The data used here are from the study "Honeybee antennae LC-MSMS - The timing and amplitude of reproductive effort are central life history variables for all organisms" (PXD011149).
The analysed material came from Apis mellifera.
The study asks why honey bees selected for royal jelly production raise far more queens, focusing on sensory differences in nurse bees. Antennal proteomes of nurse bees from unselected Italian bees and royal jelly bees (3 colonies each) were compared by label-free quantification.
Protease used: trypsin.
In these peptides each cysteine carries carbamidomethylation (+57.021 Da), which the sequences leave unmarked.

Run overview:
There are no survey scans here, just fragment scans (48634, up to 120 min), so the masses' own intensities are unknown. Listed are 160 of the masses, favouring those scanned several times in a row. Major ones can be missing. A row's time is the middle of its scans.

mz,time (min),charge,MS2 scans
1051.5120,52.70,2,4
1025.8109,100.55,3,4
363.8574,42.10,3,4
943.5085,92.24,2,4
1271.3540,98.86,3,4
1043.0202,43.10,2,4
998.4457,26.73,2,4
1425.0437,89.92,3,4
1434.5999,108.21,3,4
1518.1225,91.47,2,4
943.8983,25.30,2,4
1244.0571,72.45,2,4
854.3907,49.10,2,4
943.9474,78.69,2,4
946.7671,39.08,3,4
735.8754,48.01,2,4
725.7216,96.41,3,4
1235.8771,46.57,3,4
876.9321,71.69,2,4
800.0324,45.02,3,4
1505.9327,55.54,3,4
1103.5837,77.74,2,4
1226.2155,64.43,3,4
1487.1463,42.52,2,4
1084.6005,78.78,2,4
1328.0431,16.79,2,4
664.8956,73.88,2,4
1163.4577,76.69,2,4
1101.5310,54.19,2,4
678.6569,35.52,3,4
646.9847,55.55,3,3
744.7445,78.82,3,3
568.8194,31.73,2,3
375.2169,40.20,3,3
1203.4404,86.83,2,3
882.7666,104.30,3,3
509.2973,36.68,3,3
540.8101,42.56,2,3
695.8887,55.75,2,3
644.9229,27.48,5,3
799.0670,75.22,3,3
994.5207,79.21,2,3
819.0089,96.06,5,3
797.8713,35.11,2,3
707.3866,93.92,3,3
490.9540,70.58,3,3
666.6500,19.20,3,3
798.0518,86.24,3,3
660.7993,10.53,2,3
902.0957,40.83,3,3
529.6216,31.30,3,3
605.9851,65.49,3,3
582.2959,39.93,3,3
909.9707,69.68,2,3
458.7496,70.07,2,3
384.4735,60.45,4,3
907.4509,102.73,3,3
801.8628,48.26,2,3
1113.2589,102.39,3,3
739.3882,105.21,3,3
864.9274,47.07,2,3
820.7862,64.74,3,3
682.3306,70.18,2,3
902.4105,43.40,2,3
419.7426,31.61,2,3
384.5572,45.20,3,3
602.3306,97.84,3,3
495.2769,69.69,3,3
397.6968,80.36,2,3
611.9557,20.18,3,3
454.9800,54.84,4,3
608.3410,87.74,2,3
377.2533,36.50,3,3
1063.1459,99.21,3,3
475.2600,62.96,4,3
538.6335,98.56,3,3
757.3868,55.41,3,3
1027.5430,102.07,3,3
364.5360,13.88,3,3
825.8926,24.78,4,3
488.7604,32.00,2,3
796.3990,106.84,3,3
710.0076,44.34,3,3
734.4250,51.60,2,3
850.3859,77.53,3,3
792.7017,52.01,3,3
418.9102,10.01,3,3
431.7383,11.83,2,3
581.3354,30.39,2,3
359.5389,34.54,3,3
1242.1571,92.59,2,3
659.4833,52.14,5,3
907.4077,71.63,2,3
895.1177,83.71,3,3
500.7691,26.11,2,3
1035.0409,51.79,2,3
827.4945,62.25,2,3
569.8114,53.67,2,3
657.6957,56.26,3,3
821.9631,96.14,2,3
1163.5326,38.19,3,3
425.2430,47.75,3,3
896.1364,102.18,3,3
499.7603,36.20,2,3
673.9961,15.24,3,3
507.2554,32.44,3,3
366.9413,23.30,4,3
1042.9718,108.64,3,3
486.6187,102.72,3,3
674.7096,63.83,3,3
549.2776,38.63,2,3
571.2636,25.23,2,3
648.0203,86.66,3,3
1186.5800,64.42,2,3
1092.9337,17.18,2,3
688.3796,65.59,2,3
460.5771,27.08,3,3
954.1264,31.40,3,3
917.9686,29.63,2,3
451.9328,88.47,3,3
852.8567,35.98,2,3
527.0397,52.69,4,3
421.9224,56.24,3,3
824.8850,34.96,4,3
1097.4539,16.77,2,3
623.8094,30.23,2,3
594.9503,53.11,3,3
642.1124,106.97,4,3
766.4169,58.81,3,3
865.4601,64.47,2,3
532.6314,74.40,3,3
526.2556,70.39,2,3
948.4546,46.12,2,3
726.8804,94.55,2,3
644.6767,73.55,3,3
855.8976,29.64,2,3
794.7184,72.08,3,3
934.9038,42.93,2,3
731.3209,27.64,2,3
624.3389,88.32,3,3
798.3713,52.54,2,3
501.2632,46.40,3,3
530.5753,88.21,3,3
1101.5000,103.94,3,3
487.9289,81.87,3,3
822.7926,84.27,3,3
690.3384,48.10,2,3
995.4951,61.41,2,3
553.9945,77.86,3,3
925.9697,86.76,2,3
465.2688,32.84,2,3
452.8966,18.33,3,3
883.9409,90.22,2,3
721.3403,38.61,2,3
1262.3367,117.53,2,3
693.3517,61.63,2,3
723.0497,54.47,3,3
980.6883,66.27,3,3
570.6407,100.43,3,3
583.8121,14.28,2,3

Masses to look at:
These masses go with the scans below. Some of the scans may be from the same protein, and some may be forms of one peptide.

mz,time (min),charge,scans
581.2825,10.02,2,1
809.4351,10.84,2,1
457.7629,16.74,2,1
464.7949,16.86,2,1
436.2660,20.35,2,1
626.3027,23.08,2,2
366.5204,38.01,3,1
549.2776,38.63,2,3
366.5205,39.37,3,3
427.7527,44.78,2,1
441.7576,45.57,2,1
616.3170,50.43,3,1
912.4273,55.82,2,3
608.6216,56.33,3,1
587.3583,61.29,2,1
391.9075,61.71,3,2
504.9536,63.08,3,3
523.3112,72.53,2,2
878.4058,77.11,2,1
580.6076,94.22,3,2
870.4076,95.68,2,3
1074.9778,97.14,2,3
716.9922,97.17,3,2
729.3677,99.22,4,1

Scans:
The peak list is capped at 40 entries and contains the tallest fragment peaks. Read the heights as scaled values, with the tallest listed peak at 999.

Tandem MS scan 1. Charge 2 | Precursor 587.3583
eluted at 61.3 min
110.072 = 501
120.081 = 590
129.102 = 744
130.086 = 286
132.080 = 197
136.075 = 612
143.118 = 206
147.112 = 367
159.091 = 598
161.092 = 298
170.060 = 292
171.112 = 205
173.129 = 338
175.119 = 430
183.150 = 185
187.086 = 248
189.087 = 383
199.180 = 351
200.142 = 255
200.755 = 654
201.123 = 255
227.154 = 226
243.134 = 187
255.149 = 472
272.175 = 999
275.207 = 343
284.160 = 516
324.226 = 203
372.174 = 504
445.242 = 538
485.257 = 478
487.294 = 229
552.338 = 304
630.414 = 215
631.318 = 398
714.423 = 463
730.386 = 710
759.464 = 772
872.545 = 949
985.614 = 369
Putative IDs:
#1 TSLIEELIKK - 0.99
Protein: GTP cyclohydrolase 1 (LOC552075, A0A7M7RCS3)
Fragment annotation: {"872.55": "y7", "759.46": "y6", "129.10": "y1-H2O", "284.16": "b3-H2O", "372.17": "internal-IEE", "485.26": "internal-LIEE", "189.09": "b2", "147.11": "y1", "275.21": "y2", "161.09": "a2", "130.09": "y1-NH3", "630.41": "y5"}

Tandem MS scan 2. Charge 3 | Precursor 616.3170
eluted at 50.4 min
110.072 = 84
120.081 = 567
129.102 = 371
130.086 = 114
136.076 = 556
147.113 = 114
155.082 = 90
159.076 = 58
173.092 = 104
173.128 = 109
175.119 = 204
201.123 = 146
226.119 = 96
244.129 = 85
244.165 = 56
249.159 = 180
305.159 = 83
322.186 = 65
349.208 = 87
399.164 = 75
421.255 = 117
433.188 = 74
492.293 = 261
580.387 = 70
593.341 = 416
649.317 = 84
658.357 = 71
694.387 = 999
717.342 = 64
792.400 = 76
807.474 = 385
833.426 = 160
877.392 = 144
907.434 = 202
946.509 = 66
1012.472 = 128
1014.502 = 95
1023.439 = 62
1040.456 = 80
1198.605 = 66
Putative IDs:
#1 LYDKEGNGYITTAVFR - 0.99
Protein: Troponin C type IIIa (TpnCIIIa, A0A7M6W611)
Fragment annotation: {"694.39": "y6", "120.08": "F immonium", "136.08": "Y immonium", "593.34": "y5", "807.47": "y7", "492.29": "y4", "175.12": "y1", "249.16": "a2", "877.39": "b8", "1012.47": "a9", "421.26": "y3", "173.09": "internal-TA", "155.08": "internal-TA-H2O", "244.13": "internal-DK", "649.32": "b5", "305.16": "y2-NH3", "1040.46": "b9", "1198.61": "y11", "322.19": "y2", "1023.44": "b9-NH3"}

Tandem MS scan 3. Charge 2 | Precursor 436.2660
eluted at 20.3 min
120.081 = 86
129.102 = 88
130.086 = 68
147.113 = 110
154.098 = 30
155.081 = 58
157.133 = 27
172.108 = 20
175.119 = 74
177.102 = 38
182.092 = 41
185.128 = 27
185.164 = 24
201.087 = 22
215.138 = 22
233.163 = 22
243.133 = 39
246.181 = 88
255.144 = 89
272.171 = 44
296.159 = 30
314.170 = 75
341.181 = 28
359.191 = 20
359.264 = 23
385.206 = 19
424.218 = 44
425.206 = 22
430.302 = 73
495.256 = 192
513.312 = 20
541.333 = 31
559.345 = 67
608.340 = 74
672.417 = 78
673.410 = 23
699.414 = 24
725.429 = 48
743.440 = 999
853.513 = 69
Putative IDs:
#1 QALEAIVK - 0.99
Protein: GTP cyclohydrolase 1 (LOC552075, A0A7M7RCS3)
Fragment annotation: {"495.26": "b5-H2O", "147.11": "y1", "129.10": "y1-H2O", "246.18": "y2", "314.17": "internal-ALE", "608.34": "b6-H2O", "430.30": "y4", "130.09": "y1-NH3", "559.35": "y5", "424.22": "b4-H2O", "182.09": "b2-H2O", "541.33": "y5-H2O", "296.16": "b3-NH3", "359.26": "y3", "425.21": "b4-NH3", "172.11": "a2", "385.21": "internal-ALEA"}

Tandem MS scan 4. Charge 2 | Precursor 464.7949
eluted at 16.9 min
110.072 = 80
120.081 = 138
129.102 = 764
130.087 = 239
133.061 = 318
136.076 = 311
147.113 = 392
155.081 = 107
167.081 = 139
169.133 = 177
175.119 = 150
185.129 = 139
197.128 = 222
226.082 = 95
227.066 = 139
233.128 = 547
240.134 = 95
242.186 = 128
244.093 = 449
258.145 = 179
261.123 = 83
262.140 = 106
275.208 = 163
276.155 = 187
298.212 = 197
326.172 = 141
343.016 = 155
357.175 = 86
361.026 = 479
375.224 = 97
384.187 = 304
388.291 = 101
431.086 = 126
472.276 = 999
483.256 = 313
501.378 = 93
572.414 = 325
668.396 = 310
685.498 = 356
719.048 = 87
Putative IDs:
#1 DQIALLKK - 0.98
Protein: Troponin C type IIIa (TpnCIIIa, A0A7M6W611)
Fragment annotation: {"129.10": "y1-H2O", "244.09": "b2", "147.11": "y1", "685.50": "y6", "572.41": "y5", "130.09": "y1-NH3", "298.21": "internal-IAL", "275.21": "y2", "227.07": "b2-NH3", "388.29": "y3", "226.08": "b2-H2O", "501.38": "y4", "357.18": "b3"}

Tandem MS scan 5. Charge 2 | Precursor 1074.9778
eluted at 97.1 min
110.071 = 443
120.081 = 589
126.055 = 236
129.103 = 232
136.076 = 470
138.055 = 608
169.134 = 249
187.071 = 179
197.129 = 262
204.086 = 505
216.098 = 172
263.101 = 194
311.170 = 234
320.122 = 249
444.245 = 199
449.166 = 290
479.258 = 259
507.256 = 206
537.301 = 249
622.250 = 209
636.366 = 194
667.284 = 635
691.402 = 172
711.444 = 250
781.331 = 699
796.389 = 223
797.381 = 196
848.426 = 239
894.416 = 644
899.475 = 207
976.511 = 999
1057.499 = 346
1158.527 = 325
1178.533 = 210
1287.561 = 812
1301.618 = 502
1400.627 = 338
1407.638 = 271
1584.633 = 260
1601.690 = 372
Putative IDs:
#1 FDGEVNSIETYLNCWSSK - 0.99
Protein: GTP cyclohydrolase 1 (LOC552075, A0A7M7RCS3)
Fragment annotation: {"1287.56": "y10", "781.33": "y6", "894.42": "y7", "667.28": "y5", "120.08": "F immonium", "136.08": "Y immonium", "1400.63": "y11", "1158.53": "y9", "449.17": "b4", "320.12": "b3", "129.10": "y1-H2O", "507.26": "y4", "263.10": "b2"}

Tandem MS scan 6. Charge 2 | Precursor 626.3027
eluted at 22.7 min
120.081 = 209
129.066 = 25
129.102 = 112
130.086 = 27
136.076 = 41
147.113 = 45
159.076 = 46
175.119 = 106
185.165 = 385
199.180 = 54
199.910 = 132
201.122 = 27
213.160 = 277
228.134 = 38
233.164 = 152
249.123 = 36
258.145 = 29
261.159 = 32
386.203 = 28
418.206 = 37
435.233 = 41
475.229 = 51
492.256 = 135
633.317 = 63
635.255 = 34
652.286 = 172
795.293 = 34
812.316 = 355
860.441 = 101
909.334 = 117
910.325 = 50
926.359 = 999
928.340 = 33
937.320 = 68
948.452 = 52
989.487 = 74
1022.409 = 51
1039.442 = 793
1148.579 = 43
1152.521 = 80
Putative IDs:
#1 VLINCCGPYR - 0.99
Protein: GTP cyclohydrolase 1 (LOC552075, A0A7M7RCS3)
Fragment annotation: {"926.36": "y7", "1039.44": "y8", "185.17": "a2", "812.32": "y6", "213.16": "b2", "652.29": "y5", "492.26": "y4", "909.33": "y7-NH3", "175.12": "y1", "1152.52": "y9", "1022.41": "y8-NH3", "475.23": "y4-NH3", "136.08": "Y immonium", "435.23": "y3", "228.13": "internal-IN", "418.21": "y3-NH3", "635.26": "y5-NH3", "795.29": "y6-NH3"}

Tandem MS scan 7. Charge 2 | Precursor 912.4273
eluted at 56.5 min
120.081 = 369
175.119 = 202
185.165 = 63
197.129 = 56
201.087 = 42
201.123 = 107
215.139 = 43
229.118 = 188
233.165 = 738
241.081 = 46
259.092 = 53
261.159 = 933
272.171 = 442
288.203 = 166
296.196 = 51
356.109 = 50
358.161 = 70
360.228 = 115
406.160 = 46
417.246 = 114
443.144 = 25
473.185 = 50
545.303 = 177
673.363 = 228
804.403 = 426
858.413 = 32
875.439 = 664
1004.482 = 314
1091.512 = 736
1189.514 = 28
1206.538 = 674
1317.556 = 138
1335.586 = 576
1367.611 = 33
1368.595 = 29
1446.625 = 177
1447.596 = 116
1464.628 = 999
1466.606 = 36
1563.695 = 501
Putative IDs:
#1 FLVEEDSEAMQQELR - 0.99
Protein: Troponin C type IIIa (TpnCIIIa, A0A7M6W611)
Fragment annotation: {"1464.63": "y12", "261.16": "b2", "233.17": "a2", "1091.51": "y9", "1206.54": "y10", "875.44": "y7", "1335.59": "y11", "1563.70": "y13", "804.40": "y6", "120.08": "F immonium", "1004.48": "y8", "673.36": "y5", "175.12": "y1", "229.12": "internal-VE", "1446.63": "y12-H2O", "545.30": "y4", "288.20": "y2", "1447.60": "y12-NH3", "360.23": "b3", "417.25": "y3", "201.12": "internal-VE-CO", "358.16": "internal-VEE", "259.09": "internal-EE", "473.19": "internal-VEED", "241.08": "internal-EE-H2O", "201.09": "internal-EA", "858.41": "y7-NH3", "1189.51": "y10-NH3"}

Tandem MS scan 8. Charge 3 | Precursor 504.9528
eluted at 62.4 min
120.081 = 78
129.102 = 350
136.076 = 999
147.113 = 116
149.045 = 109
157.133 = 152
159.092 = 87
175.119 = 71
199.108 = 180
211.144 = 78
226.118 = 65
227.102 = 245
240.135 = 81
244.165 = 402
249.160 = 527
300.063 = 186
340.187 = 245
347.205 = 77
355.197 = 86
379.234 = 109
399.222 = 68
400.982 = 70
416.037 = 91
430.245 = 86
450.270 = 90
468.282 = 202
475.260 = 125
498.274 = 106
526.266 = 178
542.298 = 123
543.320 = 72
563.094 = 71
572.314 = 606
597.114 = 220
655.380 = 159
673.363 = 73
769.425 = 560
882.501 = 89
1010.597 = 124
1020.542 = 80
Putative IDs:
#1 LYPEKLPELWPK - 0.99
Protein: GTP cyclohydrolase 1 (LOC552075, A0A7M7RCS3)
Fragment annotation: {"136.08": "Y immonium", "769.43": "y6", "249.16": "a2", "244.17": "y2", "129.10": "y1-H2O", "340.19": "internal-LPE", "227.10": "internal-PE", "468.28": "internal-PEKL", "199.11": "internal-PE-CO", "526.27": "internal-PELW", "1010.60": "y8", "542.30": "b9(2+)", "147.11": "y1", "882.50": "y7", "159.09": "W immonium", "355.20": "internal-PEK", "430.25": "y3", "211.14": "internal-LP", "543.32": "y4"}

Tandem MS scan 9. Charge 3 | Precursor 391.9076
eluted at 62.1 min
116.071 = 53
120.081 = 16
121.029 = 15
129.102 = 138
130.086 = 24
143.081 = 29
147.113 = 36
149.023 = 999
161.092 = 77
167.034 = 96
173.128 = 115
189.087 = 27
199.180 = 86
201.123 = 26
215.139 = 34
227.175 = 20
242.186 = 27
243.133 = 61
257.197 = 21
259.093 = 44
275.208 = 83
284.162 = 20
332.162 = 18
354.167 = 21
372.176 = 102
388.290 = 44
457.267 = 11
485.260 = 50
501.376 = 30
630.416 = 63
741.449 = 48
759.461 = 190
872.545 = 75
The same neutral mass as scan 1, at another charge. Recurring here: that scan's b2, y1, y2, y5, y6 and y7.
Putative IDs:
#1 TSLIEELIKK - 0.99
Protein: GTP cyclohydrolase 1 (LOC552075, A0A7M7RCS3)
Fragment annotation: {"759.46": "y6", "129.10": "y1-H2O", "372.18": "internal-IEE", "275.21": "y2", "161.09": "a2", "872.55": "y7", "630.42": "y5", "485.26": "internal-LIEE", "741.45": "y6-H2O", "388.29": "y3", "147.11": "y1", "501.38": "y4", "189.09": "b2", "130.09": "y1-NH3", "354.17": "internal-IEE-H2O", "257.20": "y2-H2O", "284.16": "b3-H2O"}

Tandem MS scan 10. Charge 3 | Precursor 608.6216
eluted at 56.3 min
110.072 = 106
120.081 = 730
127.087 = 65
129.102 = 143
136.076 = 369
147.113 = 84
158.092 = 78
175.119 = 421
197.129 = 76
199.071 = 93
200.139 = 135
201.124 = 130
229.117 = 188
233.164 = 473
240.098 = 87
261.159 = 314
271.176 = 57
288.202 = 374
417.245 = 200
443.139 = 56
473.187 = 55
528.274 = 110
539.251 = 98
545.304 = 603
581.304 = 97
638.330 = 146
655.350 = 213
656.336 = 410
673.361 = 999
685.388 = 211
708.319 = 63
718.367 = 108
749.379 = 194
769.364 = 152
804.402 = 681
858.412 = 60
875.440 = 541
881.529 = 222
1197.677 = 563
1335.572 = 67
Same neutral mass as scan 7, in a different charge state and at about the same time. The peaks in common include that scan's y1, y2, y3, y4, y5, y6, y7 and y11.
Putative IDs:
#1 FLVEEDSEAMQQELR - 0.99
Protein: Troponin C type IIIa (TpnCIIIa, A0A7M6W611)
Fragment annotation: {"673.36": "y5", "120.08": "F immonium", "804.40": "y6", "545.30": "y4", "875.44": "y7", "233.16": "a2", "175.12": "y1", "656.34": "y5-NH3", "288.20": "y2", "261.16": "b2", "655.35": "y5-H2O", "417.25": "y3", "229.12": "internal-VE", "201.12": "internal-VE-CO", "528.27": "y4-NH3", "158.09": "y1-NH3", "1335.57": "y11", "858.41": "y7-NH3", "271.18": "y2-NH3", "473.19": "internal-VEED"}

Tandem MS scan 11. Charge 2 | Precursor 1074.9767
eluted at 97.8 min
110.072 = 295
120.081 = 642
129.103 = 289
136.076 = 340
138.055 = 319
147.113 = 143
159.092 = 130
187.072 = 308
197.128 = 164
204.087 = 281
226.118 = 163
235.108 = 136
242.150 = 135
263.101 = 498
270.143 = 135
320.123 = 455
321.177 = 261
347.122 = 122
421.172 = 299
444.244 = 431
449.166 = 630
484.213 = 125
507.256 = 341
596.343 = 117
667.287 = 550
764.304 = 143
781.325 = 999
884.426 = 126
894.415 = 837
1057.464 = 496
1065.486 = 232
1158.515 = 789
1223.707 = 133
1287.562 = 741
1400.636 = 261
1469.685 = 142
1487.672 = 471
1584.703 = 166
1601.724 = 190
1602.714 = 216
The same precursor as scan 5. Recurring here: that scan's b4, y4, y5, y6, y7, y9, y10 and y11.
Putative IDs:
#1 FDGEVNSIETYLNCWSSK - 0.99
Protein: GTP cyclohydrolase 1 (LOC552075, A0A7M7RCS3)
Fragment annotation: {"781.33": "y6", "894.42": "y7", "1158.52": "y9", "1287.56": "y10", "120.08": "F immonium", "449.17": "b4", "667.29": "y5", "263.10": "b2", "1057.46": "y8", "1487.67": "y12", "320.12": "b3", "507.26": "y4", "136.08": "Y immonium", "187.07": "internal-GE", "421.17": "a4", "129.10": "y1-H2O", "321.18": "y3", "1400.64": "y11", "1602.71": "y13 13C", "1601.72": "y13", "1584.70": "y13-NH3", "147.11": "y1", "764.30": "y6-NH3", "1469.69": "y12-H2O", "235.11": "a2", "159.09": "W immonium"}

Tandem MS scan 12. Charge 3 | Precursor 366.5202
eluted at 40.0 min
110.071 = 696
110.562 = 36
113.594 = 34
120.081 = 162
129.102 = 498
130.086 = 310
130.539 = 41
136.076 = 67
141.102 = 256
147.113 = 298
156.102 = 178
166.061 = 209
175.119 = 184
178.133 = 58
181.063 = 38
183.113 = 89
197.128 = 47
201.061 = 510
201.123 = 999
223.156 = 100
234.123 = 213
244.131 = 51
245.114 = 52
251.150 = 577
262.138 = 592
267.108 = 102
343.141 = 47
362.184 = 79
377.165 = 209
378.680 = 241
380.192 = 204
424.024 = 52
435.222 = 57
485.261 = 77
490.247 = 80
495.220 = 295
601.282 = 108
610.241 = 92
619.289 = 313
Putative IDs:
#1 DILHELDDK - 0.99
Protein: Troponin C type IIIa (TpnCIIIa, A0A7M6W611)
Fragment annotation: {"201.12": "a2", "110.07": "H immonium", "262.14": "y2", "251.15": "internal-LH", "129.10": "y1-H2O", "619.29": "y5", "130.09": "y1-NH3", "147.11": "y1", "495.22": "internal-HELD", "378.68": "y6(2+)", "377.17": "y3", "380.19": "internal-LHE", "601.28": "y5-H2O", "267.11": "internal-HE", "223.16": "internal-LH-CO", "490.25": "y4", "435.22": "y7(2+)", "245.11": "y2-NH3", "244.13": "y2-H2O"}

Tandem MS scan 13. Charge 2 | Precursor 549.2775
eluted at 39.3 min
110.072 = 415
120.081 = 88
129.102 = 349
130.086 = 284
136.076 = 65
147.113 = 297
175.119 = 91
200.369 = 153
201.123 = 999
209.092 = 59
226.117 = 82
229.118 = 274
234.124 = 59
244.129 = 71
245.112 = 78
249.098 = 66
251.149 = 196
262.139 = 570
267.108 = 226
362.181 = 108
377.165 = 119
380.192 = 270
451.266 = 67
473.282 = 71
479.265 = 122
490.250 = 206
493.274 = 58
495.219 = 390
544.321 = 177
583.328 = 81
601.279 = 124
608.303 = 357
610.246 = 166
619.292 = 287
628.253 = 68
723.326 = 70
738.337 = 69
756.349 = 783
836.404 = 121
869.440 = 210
The same neutral mass as scan 12, in a different charge state. Recurring here: that scan's y1, y2, y3, y4 and y5.
Putative IDs:
#1 DILHELDDK - 0.99
Protein: Troponin C type IIIa (TpnCIIIa, A0A7M6W611)
Fragment annotation: {"201.12": "a2", "756.35": "y6", "262.14": "y2", "110.07": "H immonium", "495.22": "internal-HELD", "608.30": "b5", "129.10": "y1-H2O", "147.11": "y1", "619.29": "y5", "130.09": "y1-NH3", "229.12": "b2", "380.19": "internal-LHE", "267.11": "internal-HE", "869.44": "y7", "490.25": "y4", "251.15": "internal-LH", "601.28": "y5-H2O", "479.27": "b4", "377.17": "y3", "362.18": "internal-LHE-H2O", "245.11": "y2-NH3", "244.13": "y2-H2O", "738.34": "y6-H2O", "451.27": "a4", "249.10": "internal-HE-H2O", "493.27": "internal-ILHE"}

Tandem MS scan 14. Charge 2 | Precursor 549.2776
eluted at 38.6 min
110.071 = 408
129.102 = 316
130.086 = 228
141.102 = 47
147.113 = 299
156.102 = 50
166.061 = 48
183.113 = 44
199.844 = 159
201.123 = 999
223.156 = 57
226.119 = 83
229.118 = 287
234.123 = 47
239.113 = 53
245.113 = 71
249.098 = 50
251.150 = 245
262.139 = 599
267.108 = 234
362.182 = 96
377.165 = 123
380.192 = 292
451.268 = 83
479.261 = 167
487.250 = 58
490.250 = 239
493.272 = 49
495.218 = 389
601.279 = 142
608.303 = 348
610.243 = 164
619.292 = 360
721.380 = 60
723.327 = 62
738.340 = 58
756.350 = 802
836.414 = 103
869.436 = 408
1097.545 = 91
Same precursor as scan 13. Shared peaks include scan 13's b5, y1, y2, y3, y4, y5, y6 and y7.
Putative IDs:
#1 DILHELDDK - 0.99
Protein: Troponin C type IIIa (TpnCIIIa, A0A7M6W611)
Fragment annotation: {"201.12": "a2", "756.35": "y6", "262.14": "y2", "869.44": "y7", "110.07": "H immonium", "495.22": "internal-HELD", "619.29": "y5", "608.30": "b5", "129.10": "y1-H2O", "147.11": "y1", "380.19": "internal-LHE", "229.12": "b2", "251.15": "internal-LH", "490.25": "y4", "267.11": "internal-HE", "130.09": "y1-NH3", "479.26": "b4", "601.28": "y5-H2O", "377.17": "y3", "836.41": "b7", "362.18": "internal-LHE-H2O", "1097.55": "p", "451.27": "a4", "245.11": "y2-NH3", "721.38": "b6", "738.34": "y6-H2O", "223.16": "internal-LH-CO", "239.11": "internal-HE-CO", "249.10": "internal-HE-H2O"}

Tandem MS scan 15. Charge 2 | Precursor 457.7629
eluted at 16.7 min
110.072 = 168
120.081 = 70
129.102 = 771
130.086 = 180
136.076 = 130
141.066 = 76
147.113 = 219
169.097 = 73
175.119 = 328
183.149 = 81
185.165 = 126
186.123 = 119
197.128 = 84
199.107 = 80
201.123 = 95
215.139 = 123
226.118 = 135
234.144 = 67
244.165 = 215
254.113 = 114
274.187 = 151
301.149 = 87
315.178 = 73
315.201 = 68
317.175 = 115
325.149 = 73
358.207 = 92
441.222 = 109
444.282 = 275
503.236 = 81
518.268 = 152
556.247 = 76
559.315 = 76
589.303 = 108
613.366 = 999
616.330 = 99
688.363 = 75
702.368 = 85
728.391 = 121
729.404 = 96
Putative IDs:
#1 IEEVPLSK - 0.90
Protein: Protein strawberry notch-like (LOC100578826, A0A7M7MMX5)
Fragment annotation: {"129.10": "y1-H2O", "444.28": "y4", "147.11": "y1", "130.09": "y1-NH3", "215.14": "a2", "234.14": "y2"}

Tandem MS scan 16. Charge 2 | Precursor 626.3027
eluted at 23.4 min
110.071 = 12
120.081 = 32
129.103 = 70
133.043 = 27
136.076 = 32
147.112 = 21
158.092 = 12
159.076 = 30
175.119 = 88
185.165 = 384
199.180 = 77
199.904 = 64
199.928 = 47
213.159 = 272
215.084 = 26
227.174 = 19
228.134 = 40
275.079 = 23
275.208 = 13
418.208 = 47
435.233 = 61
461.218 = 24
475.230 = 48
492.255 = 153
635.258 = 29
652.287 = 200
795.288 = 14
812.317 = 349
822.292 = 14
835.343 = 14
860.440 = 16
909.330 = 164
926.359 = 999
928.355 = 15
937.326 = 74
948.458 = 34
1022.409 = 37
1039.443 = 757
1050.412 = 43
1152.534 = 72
Same precursor as scan 6. Recurring here: scan 6's y1, y3, y4, y5, y6, y7, y8 and y9.
Putative IDs:
#1 VLINCCGPYR - 0.99
Protein: GTP cyclohydrolase 1 (LOC552075, A0A7M7RCS3)
Fragment annotation: {"926.36": "y7", "1039.44": "y8", "185.17": "a2", "812.32": "y6", "213.16": "b2", "652.29": "y5", "909.33": "y7-NH3", "492.26": "y4", "175.12": "y1", "199.18": "internal-LI-CO", "1152.53": "y9", "435.23": "y3", "475.23": "y4-NH3", "418.21": "y3-NH3", "228.13": "internal-IN", "1022.41": "y8-NH3", "136.08": "Y immonium", "635.26": "y5-NH3", "133.04": "C(cam) immonium", "275.08": "internal-NC", "227.17": "internal-LI", "795.29": "y6-NH3", "158.09": "y1-NH3"}

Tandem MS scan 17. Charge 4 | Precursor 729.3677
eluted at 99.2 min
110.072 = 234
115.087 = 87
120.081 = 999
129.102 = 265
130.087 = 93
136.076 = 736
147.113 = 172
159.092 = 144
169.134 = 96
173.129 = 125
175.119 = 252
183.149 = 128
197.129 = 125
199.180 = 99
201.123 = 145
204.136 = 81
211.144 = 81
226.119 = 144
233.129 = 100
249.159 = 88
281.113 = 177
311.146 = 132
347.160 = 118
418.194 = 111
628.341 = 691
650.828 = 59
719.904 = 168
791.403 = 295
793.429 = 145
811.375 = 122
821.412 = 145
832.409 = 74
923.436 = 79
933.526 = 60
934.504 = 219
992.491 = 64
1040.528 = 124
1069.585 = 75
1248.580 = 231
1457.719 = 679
Putative IDs:
#1 ACIATHTHQIDVSGEPQYIEYIQLK - 0.60
Protein: GTP cyclohydrolase 1 (LOC552075, A0A7M7RCS3), if the peptide is right
Fragment annotation: {"136.08": "Y immonium", "1457.72": "p(2+)", "129.10": "y1-H2O", "110.07": "H immonium", "1248.58": "b11", "147.11": "y1", "130.09": "y1-NH3", "923.44": "b17(2+)", "1069.59": "y8"}

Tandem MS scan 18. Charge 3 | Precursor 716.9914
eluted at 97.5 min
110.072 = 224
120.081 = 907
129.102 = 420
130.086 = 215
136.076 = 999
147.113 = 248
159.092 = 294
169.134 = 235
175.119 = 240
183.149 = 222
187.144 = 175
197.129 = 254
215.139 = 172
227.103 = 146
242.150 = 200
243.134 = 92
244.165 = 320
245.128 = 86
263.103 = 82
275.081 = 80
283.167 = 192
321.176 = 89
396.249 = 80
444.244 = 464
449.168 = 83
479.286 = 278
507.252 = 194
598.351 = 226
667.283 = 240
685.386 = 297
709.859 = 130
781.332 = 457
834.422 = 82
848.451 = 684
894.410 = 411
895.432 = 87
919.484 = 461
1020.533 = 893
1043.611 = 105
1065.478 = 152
Same neutral mass as scan 5, at another charge and at about the same time. Recurring here: that scan's b2, b4, y4, y5, y6 and y7.
Putative IDs:
#1 FDGEVNSIETYLNCWSSK - 0.90
Protein: GTP cyclohydrolase 1 (LOC552075, A0A7M7RCS3)
Fragment annotation: {"136.08": "Y immonium", "120.08": "F immonium", "781.33": "y6", "129.10": "y1-H2O", "894.41": "y7", "159.09": "W immonium", "147.11": "y1", "667.28": "y5", "130.09": "y1-NH3", "507.25": "y4", "321.18": "y3", "245.13": "y4-H2O(2+)", "449.17": "b4", "263.10": "b2"}

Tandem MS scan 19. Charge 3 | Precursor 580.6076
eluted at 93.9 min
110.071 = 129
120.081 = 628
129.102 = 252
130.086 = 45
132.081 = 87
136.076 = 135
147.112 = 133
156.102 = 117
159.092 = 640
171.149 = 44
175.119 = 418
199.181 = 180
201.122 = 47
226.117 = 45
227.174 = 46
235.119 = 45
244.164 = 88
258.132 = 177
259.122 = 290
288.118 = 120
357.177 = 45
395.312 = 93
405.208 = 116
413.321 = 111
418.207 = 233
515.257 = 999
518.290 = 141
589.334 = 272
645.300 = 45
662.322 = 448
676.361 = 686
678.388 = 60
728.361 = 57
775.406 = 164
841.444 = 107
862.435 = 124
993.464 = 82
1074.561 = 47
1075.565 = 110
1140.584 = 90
Putative IDs:
#1 SSLSEGWSMIFPGADR - 0.90
Protein: GTP cyclohydrolase 1 (LOC552075, A0A7M7RCS3)
Fragment annotation: {"515.26": "y5", "159.09": "W immonium", "120.08": "F immonium", "662.32": "y6", "175.12": "y1", "418.21": "y4", "258.13": "y5(2+)", "775.41": "y7", "993.46": "y9", "201.12": "internal-SL", "645.30": "y6-NH3", "357.18": "b4-H2O", "226.12": "internal-PGA"}

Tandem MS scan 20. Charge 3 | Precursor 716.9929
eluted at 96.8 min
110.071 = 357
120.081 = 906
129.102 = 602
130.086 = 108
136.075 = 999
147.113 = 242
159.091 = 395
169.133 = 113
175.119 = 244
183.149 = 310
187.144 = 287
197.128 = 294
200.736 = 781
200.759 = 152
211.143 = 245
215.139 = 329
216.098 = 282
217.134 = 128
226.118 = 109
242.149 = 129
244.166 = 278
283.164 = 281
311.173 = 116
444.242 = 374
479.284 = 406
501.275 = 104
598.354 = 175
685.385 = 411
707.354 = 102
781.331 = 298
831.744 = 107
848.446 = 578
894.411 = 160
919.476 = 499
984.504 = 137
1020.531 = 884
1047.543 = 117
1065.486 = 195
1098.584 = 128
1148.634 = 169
The same precursor as scan 18. The peaks in common include that scan's y1, y6 and y7.
Putative IDs:
#1 FDGEVNSIETYLNCWSSK - 0.60
Protein: GTP cyclohydrolase 1 (LOC552075, A0A7M7RCS3), if the peptide is right
Fragment annotation: {"136.08": "Y immonium", "120.08": "F immonium", "129.10": "y1-H2O", "159.09": "W immonium", "781.33": "y6", "147.11": "y1", "894.41": "y7", "130.09": "y1-NH3"}

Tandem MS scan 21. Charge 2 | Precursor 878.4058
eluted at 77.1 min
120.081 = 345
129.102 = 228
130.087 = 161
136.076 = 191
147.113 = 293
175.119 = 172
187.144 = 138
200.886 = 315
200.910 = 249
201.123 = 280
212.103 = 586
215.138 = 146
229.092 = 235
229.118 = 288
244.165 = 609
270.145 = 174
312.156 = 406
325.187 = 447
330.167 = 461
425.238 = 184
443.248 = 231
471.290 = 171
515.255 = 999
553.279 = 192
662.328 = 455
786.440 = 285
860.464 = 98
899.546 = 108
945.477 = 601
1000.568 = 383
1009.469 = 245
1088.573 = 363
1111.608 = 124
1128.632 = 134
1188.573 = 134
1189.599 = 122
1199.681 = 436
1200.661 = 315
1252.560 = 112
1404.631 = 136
Compared with scan 19, the neutral mass is about 16.00 Da heavier. Shared peaks include that scan's y1, y5 and y6. Moved by the same mass: scan 19's y9 to 1009.47.
Putative IDs:
#1 SSLSEGWSM(+15.99)IFPGADR - 0.90
Protein: GTP cyclohydrolase 1 (LOC552075, A0A7M7RCS3)
Fragment annotation: {"515.26": "y5", "945.48": "y9-CH4SO", "662.33": "y6", "120.08": "F immonium", "1009.47": "y9", "270.15": "b3-H2O", "175.12": "y1", "1188.57": "y11-CH4SO", "1252.56": "y11"}
Probably co-isolated: LDTLLAQTLGNNIQIK (2+, m/z 878.00): y1 147.11, b2 229.12, b3 330.17, b4 443.25, y7 786.44, y9 1000.57, y10 1128.63

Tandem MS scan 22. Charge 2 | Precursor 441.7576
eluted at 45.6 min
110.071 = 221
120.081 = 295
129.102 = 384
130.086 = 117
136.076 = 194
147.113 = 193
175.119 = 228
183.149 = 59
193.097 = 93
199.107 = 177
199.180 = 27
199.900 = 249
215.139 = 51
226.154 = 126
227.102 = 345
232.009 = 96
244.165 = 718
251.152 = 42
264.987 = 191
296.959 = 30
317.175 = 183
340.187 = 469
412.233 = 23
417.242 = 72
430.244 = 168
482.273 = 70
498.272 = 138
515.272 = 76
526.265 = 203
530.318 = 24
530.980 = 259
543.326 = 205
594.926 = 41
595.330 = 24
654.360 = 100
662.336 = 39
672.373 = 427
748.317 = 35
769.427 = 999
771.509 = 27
Relative to scan 8, this peptide measures about 630.34 Da lighter. Shared peaks include that scan's y1, y2, y3, y4 and y6.
Putative IDs:
#1 LPELWPK - 0.99
Protein: GTP cyclohydrolase 1 (LOC552075, A0A7M7RCS3)
Fragment annotation: {"769.43": "y6", "244.17": "y2", "340.19": "b3", "672.37": "y5", "129.10": "y1-H2O", "227.10": "internal-PE", "543.33": "y4", "526.27": "internal-PELW", "147.11": "y1", "199.11": "internal-PE-CO", "430.24": "y3", "226.15": "y2-H2O", "130.09": "y1-NH3", "654.36": "y5-H2O", "183.15": "a2", "412.23": "y3-H2O"}

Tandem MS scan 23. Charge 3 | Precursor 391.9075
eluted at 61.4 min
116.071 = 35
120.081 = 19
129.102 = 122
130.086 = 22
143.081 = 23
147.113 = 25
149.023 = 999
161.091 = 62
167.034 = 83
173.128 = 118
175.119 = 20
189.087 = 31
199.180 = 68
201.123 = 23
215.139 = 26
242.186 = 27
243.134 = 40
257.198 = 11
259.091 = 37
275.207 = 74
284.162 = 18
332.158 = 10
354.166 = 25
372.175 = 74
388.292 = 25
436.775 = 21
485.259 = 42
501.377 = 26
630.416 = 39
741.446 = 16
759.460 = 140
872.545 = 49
The same precursor as scan 9. The peaks in common include scan 9's b2, y1, y2, y3, y4, y5, y6 and y7.
Putative IDs:
#1 TSLIEELIKK - 0.99
Protein: GTP cyclohydrolase 1 (LOC552075, A0A7M7RCS3)
Fragment annotation: {"759.46": "y6", "129.10": "y1-H2O", "372.18": "internal-IEE", "275.21": "y2", "161.09": "a2", "872.55": "y7", "485.26": "internal-LIEE", "630.42": "y5", "189.09": "b2", "501.38": "y4", "388.29": "y3", "147.11": "y1", "354.17": "internal-IEE-H2O", "130.09": "y1-NH3", "436.78": "y7(2+)", "284.16": "b3-H2O", "741.45": "y6-H2O", "257.20": "y2-H2O"}

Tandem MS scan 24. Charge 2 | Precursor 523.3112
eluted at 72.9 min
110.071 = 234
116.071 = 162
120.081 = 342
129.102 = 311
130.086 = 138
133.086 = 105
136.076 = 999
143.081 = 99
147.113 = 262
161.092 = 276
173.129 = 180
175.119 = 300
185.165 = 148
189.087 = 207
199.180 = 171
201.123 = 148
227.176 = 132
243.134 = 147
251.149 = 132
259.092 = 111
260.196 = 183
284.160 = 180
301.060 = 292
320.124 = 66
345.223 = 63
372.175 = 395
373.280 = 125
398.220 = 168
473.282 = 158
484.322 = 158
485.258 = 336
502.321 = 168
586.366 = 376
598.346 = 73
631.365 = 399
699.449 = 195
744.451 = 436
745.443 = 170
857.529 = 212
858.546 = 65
Compared with scan 23, this peptide measures about 128.09 Da lighter. Recurring here: that scan's b2 and y1. Moved by the same mass: that scan's y3 to 260.20 (y2 here), y4 to 373.28 (y3 here), y5 to 502.32 (y4 here), y6 to 631.37 (y5 here), y7 to 744.45 (y6 here).
Putative IDs:
#1 TSLIEELIK - 0.99
Protein: GTP cyclohydrolase 1 (LOC552075, A0A7M7RCS3)
Fragment annotation: {"744.45": "y6", "631.37": "y5", "372.18": "internal-IEE", "485.26": "internal-LIEE", "129.10": "y1-H2O", "161.09": "a2", "147.11": "y1", "857.53": "y7", "189.09": "b2", "260.20": "y2", "284.16": "b3-H2O", "502.32": "y4", "130.09": "y1-NH3", "373.28": "y3"}

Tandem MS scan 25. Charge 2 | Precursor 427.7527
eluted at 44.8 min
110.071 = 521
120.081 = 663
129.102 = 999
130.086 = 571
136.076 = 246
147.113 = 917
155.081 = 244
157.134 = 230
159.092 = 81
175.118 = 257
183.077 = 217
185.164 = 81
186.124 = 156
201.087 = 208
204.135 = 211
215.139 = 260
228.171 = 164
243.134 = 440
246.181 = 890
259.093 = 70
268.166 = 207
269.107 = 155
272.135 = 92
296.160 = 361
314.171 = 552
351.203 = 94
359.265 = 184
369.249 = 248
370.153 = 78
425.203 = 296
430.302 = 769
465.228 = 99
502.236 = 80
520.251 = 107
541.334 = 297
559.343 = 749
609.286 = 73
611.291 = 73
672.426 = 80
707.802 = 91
Compared with scan 3, the neutral mass is about 17.03 Da lighter. The peaks in common include that scan's y1, y2, y3, y4 and y5.
Putative IDs:
#1 (-17.03)-QALEAIVK - 0.99
Protein: GTP cyclohydrolase 1 (LOC552075, A0A7M7RCS3)
Fragment annotation: {"129.10": "y1-H2O", "147.11": "y1", "246.18": "y2", "430.30": "y4", "559.34": "y5", "130.09": "y1-NH3", "314.17": "internal-ALE", "243.13": "internal-LE", "296.16": "b3", "541.33": "y5-H2O", "425.20": "b4", "215.14": "internal-LE-CO", "155.08": "a2", "183.08": "b2", "201.09": "internal-EA", "268.17": "a3", "359.27": "y3", "228.17": "y2-H2O", "672.43": "y6"}

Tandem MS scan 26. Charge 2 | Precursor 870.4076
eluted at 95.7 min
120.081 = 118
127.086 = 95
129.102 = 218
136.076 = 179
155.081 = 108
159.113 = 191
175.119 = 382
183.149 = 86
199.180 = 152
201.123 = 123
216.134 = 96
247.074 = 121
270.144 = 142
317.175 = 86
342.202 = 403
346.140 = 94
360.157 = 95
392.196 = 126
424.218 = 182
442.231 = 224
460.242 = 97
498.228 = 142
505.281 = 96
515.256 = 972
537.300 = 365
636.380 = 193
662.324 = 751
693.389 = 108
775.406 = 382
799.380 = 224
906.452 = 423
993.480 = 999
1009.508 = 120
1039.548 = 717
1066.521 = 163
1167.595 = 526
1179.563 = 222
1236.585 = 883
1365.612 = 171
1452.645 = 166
The same neutral mass as scan 19, in a different charge state, but 2 min later. Recurring here: scan 19's y1, y5, y6, y7 and y9.
Putative IDs:
#1 SSLSEGWSMIFPGADR - 0.98
Protein: GTP cyclohydrolase 1 (LOC552075, A0A7M7RCS3)
Fragment annotation: {"993.48": "y9", "515.26": "y5", "1236.59": "y11", "662.32": "y6", "906.45": "y8", "175.12": "y1", "775.41": "y7", "1179.56": "y10", "1365.61": "y12", "1452.65": "y13", "498.23": "y5-NH3", "270.14": "b3-H2O", "201.12": "internal-SL", "120.08": "F immonium", "155.08": "internal-PG", "127.09": "internal-PG-CO"}

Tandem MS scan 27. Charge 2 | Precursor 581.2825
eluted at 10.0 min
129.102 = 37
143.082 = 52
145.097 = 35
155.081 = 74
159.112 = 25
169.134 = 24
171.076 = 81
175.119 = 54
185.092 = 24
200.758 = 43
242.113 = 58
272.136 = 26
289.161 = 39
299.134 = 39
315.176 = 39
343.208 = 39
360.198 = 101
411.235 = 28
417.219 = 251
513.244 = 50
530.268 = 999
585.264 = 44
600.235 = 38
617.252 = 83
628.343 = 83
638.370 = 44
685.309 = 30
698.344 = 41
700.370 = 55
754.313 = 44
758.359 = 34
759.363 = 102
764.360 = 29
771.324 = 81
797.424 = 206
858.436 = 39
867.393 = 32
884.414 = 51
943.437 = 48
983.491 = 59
Putative IDs:
#1 SPNVMQTQEK - 0.90
Protein: DNA ligase 1 (550914, A0A7M7R9R4)
Fragment annotation: {"299.13": "b3", "129.10": "y1-H2O", "758.36": "b7", "764.36": "y6", "185.09": "b2"}

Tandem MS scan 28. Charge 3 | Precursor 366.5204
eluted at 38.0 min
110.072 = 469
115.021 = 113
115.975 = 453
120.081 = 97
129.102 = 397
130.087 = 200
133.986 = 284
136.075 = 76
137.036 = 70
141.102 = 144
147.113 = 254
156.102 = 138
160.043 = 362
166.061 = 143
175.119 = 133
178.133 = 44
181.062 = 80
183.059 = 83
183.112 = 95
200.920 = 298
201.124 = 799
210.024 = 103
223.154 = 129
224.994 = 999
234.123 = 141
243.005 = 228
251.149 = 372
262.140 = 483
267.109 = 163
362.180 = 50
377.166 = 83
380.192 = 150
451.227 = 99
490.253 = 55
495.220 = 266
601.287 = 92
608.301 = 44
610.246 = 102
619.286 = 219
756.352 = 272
Same precursor as scan 12, but 2 min earlier. Shared peaks include scan 12's y1, y2, y3 and y4.
Putative IDs:
#1 DILHELDDK - 0.99
Protein: Troponin C type IIIa (TpnCIIIa, A0A7M6W611)
Fragment annotation: {"201.12": "a2", "262.14": "y2", "110.07": "H immonium", "129.10": "y1-H2O", "756.35": "y6", "495.22": "internal-HELD", "147.11": "y1", "130.09": "y1-NH3", "380.19": "internal-LHE", "601.29": "y5-H2O", "377.17": "y3", "490.25": "y4", "362.18": "internal-LHE-H2O", "608.30": "b5"}

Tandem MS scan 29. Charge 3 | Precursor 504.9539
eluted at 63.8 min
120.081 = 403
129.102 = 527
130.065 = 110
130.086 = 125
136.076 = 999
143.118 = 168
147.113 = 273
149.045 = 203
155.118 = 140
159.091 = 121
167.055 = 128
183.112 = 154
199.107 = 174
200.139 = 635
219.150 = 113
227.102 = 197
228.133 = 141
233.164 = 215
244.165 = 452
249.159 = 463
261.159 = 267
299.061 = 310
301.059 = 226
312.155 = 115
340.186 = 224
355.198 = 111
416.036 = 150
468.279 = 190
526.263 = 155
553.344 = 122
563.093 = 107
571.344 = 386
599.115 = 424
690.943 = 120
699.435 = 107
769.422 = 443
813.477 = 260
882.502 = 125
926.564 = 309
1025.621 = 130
Same precursor as scan 8. Recurring here: scan 8's y1, y2, y6 and y7.
Putative IDs:
#1 LYPEKLPELWPK - 0.90
Protein: GTP cyclohydrolase 1 (LOC552075, A0A7M7RCS3)
Fragment annotation: {"136.08": "Y immonium", "129.10": "y1-H2O", "249.16": "a2", "244.17": "y2", "769.42": "y6", "147.11": "y1", "340.19": "internal-LPE", "468.28": "internal-PEKL", "526.26": "internal-PELW", "882.50": "y7", "130.09": "y1-NH3", "159.09": "W immonium", "355.20": "internal-PEK"}
Probably co-isolated: NILFVINKPDVLK (3+, m/z 504.98): b2 228.13, y5 571.34, y6 699.44, y7 813.48, y8 926.56

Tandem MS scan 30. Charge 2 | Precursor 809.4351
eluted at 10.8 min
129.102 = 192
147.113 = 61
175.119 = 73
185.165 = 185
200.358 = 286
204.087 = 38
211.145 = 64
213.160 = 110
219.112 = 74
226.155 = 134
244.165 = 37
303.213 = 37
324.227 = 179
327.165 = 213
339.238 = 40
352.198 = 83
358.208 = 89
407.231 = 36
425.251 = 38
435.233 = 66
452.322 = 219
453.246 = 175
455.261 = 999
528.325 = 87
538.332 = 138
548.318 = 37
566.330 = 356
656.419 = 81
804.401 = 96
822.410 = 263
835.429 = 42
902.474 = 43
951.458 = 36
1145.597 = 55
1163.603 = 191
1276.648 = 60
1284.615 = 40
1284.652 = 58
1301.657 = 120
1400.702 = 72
Putative IDs:
#1 LVEPTDKHKDPPNK - 0.90
Protein: GTP cyclohydrolase 1 (LOC552075, A0A7M7RCS3)
Fragment annotation: {"455.26": "y4", "129.10": "y1-H2O", "1163.60": "b10", "185.17": "a2", "213.16": "b2", "358.21": "y3", "147.11": "y1", "1145.60": "b10-H2O", "902.47": "b8-H2O"}

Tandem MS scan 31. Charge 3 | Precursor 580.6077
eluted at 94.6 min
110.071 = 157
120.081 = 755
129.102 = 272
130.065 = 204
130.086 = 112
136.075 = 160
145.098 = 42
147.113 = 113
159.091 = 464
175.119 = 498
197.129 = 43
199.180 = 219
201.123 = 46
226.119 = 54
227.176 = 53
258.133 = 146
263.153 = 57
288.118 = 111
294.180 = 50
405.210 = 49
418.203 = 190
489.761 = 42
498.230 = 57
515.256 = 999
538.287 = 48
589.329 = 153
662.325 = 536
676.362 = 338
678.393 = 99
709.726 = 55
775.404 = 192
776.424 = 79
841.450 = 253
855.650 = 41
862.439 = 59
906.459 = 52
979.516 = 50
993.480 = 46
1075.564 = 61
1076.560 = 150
Same precursor as scan 19. The peaks in common include that scan's y1, y4, y5, y5(2+), y6, y7 and y9.
Putative IDs:
#1 SSLSEGWSMIFPGADR - 0.90
Protein: GTP cyclohydrolase 1 (LOC552075, A0A7M7RCS3)
Fragment annotation: {"515.26": "y5", "120.08": "F immonium", "662.33": "y6", "175.12": "y1", "159.09": "W immonium", "775.40": "y7", "418.20": "y4", "258.13": "y5(2+)", "498.23": "y5-NH3", "226.12": "internal-PGA", "993.48": "y9", "201.12": "internal-SL"}

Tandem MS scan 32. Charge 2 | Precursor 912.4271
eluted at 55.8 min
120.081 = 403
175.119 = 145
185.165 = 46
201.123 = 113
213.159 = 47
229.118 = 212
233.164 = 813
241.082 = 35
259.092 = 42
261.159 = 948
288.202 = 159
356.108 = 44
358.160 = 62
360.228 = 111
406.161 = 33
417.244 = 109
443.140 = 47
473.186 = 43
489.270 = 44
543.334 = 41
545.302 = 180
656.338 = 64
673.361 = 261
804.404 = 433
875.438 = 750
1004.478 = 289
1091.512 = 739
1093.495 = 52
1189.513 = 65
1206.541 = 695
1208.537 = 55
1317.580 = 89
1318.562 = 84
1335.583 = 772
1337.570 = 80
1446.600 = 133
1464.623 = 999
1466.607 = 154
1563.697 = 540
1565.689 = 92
The same precursor as scan 7. Shared peaks include scan 7's y6, y7, y8, y9, y10, y11, y12 and y13.
Putative IDs:
#1 FLVEEDSEAMQQELR - 0.99
Protein: Troponin C type IIIa (TpnCIIIa, A0A7M6W611)
Fragment annotation: {"1464.62": "y12", "261.16": "b2", "233.16": "a2", "1335.58": "y11", "875.44": "y7", "1091.51": "y9", "1206.54": "y10", "1563.70": "y13", "804.40": "y6", "120.08": "F immonium", "1004.48": "y8", "673.36": "y5", "229.12": "internal-VE", "545.30": "y4", "288.20": "y2", "175.12": "y1", "201.12": "internal-VE-CO", "360.23": "b3", "417.24": "y3", "1317.58": "y11-H2O", "1318.56": "y11-NH3", "1189.51": "y10-NH3", "656.34": "y5-NH3", "358.16": "internal-VEE", "213.16": "internal-LV", "185.17": "internal-LV-CO", "489.27": "b4", "473.19": "internal-VEED", "259.09": "internal-EE", "241.08": "internal-EE-H2O"}

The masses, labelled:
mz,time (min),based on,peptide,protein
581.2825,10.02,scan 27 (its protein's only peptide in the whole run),SPNVMQTQEK,DNA ligase 1 (A0A7M7R9R4) (rests on one peptide)
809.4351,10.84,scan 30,LVEPTDKHKDPPNK,GTP cyclohydrolase 1 (A0A7M7RCS3)
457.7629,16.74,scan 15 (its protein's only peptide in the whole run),IEEVPLSK,Protein strawberry notch-like (A0A7M7MMX5) (rests on one peptide)
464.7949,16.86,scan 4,DQIALLKK,TpnCIIIa
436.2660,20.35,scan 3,QALEAIVK,GTP cyclohydrolase 1 (A0A7M7RCS3)
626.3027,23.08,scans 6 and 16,VLINCCGPYR,GTP cyclohydrolase 1 (A0A7M7RCS3)
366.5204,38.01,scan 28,DILHELDDK,TpnCIIIa
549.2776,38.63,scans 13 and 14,DILHELDDK,TpnCIIIa
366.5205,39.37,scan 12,DILHELDDK,TpnCIIIa
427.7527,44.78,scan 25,(-17.03)-QALEAIVK,GTP cyclohydrolase 1 (A0A7M7RCS3)
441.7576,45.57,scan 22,LPELWPK,GTP cyclohydrolase 1 (A0A7M7RCS3)
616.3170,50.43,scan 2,LYDKEGNGYITTAVFR,TpnCIIIa
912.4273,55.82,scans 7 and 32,FLVEEDSEAMQQELR,TpnCIIIa
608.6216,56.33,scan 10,FLVEEDSEAMQQELR,TpnCIIIa
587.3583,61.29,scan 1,TSLIEELIKK,GTP cyclohydrolase 1 (A0A7M7RCS3)
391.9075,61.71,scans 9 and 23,TSLIEELIKK,GTP cyclohydrolase 1 (A0A7M7RCS3)
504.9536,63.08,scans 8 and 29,LYPEKLPELWPK,GTP cyclohydrolase 1 (A0A7M7RCS3)
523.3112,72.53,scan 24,TSLIEELIK,GTP cyclohydrolase 1 (A0A7M7RCS3)
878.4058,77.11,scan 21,SSLSEGWSM(+15.99)IFPGADR,GTP cyclohydrolase 1 (A0A7M7RCS3)
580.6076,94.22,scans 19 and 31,SSLSEGWSMIFPGADR,GTP cyclohydrolase 1 (A0A7M7RCS3)
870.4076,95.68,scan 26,SSLSEGWSMIFPGADR,GTP cyclohydrolase 1 (A0A7M7RCS3)
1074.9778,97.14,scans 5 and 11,FDGEVNSIETYLNCWSSK,GTP cyclohydrolase 1 (A0A7M7RCS3)
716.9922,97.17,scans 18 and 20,FDGEVNSIETYLNCWSSK,GTP cyclohydrolase 1 (A0A7M7RCS3)
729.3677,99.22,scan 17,ACIATHTHQIDVSGEPQYIEYIQLK (uncertain),"GTP cyclohydrolase 1 (A0A7M7RCS3), if the peptide is right"

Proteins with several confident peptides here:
- Scans 1, 3, 5, 6, 8, 9, 11, 16, 18, 19, 21, 22, 23, 24, 25, 26, 29, 30 and 31: 9 peptides of GTP cyclohydrolase 1 (LOC552075, A0A7M7RCS3). These scans cover residues 44-51, 82-91, 158-175, 206-217, 227-242, 338-351 and 401-410 of its 694 residues. Scans 17 and 20 may belong here too.
- Scans 2, 4, 7, 10, 12, 13, 14, 28 and 32: 4 peptides of Troponin C type IIIa (TpnCIIIa, A0A7M6W611). These scans cover residues 7-14, 75-89 and 94-118 of its 153 residues.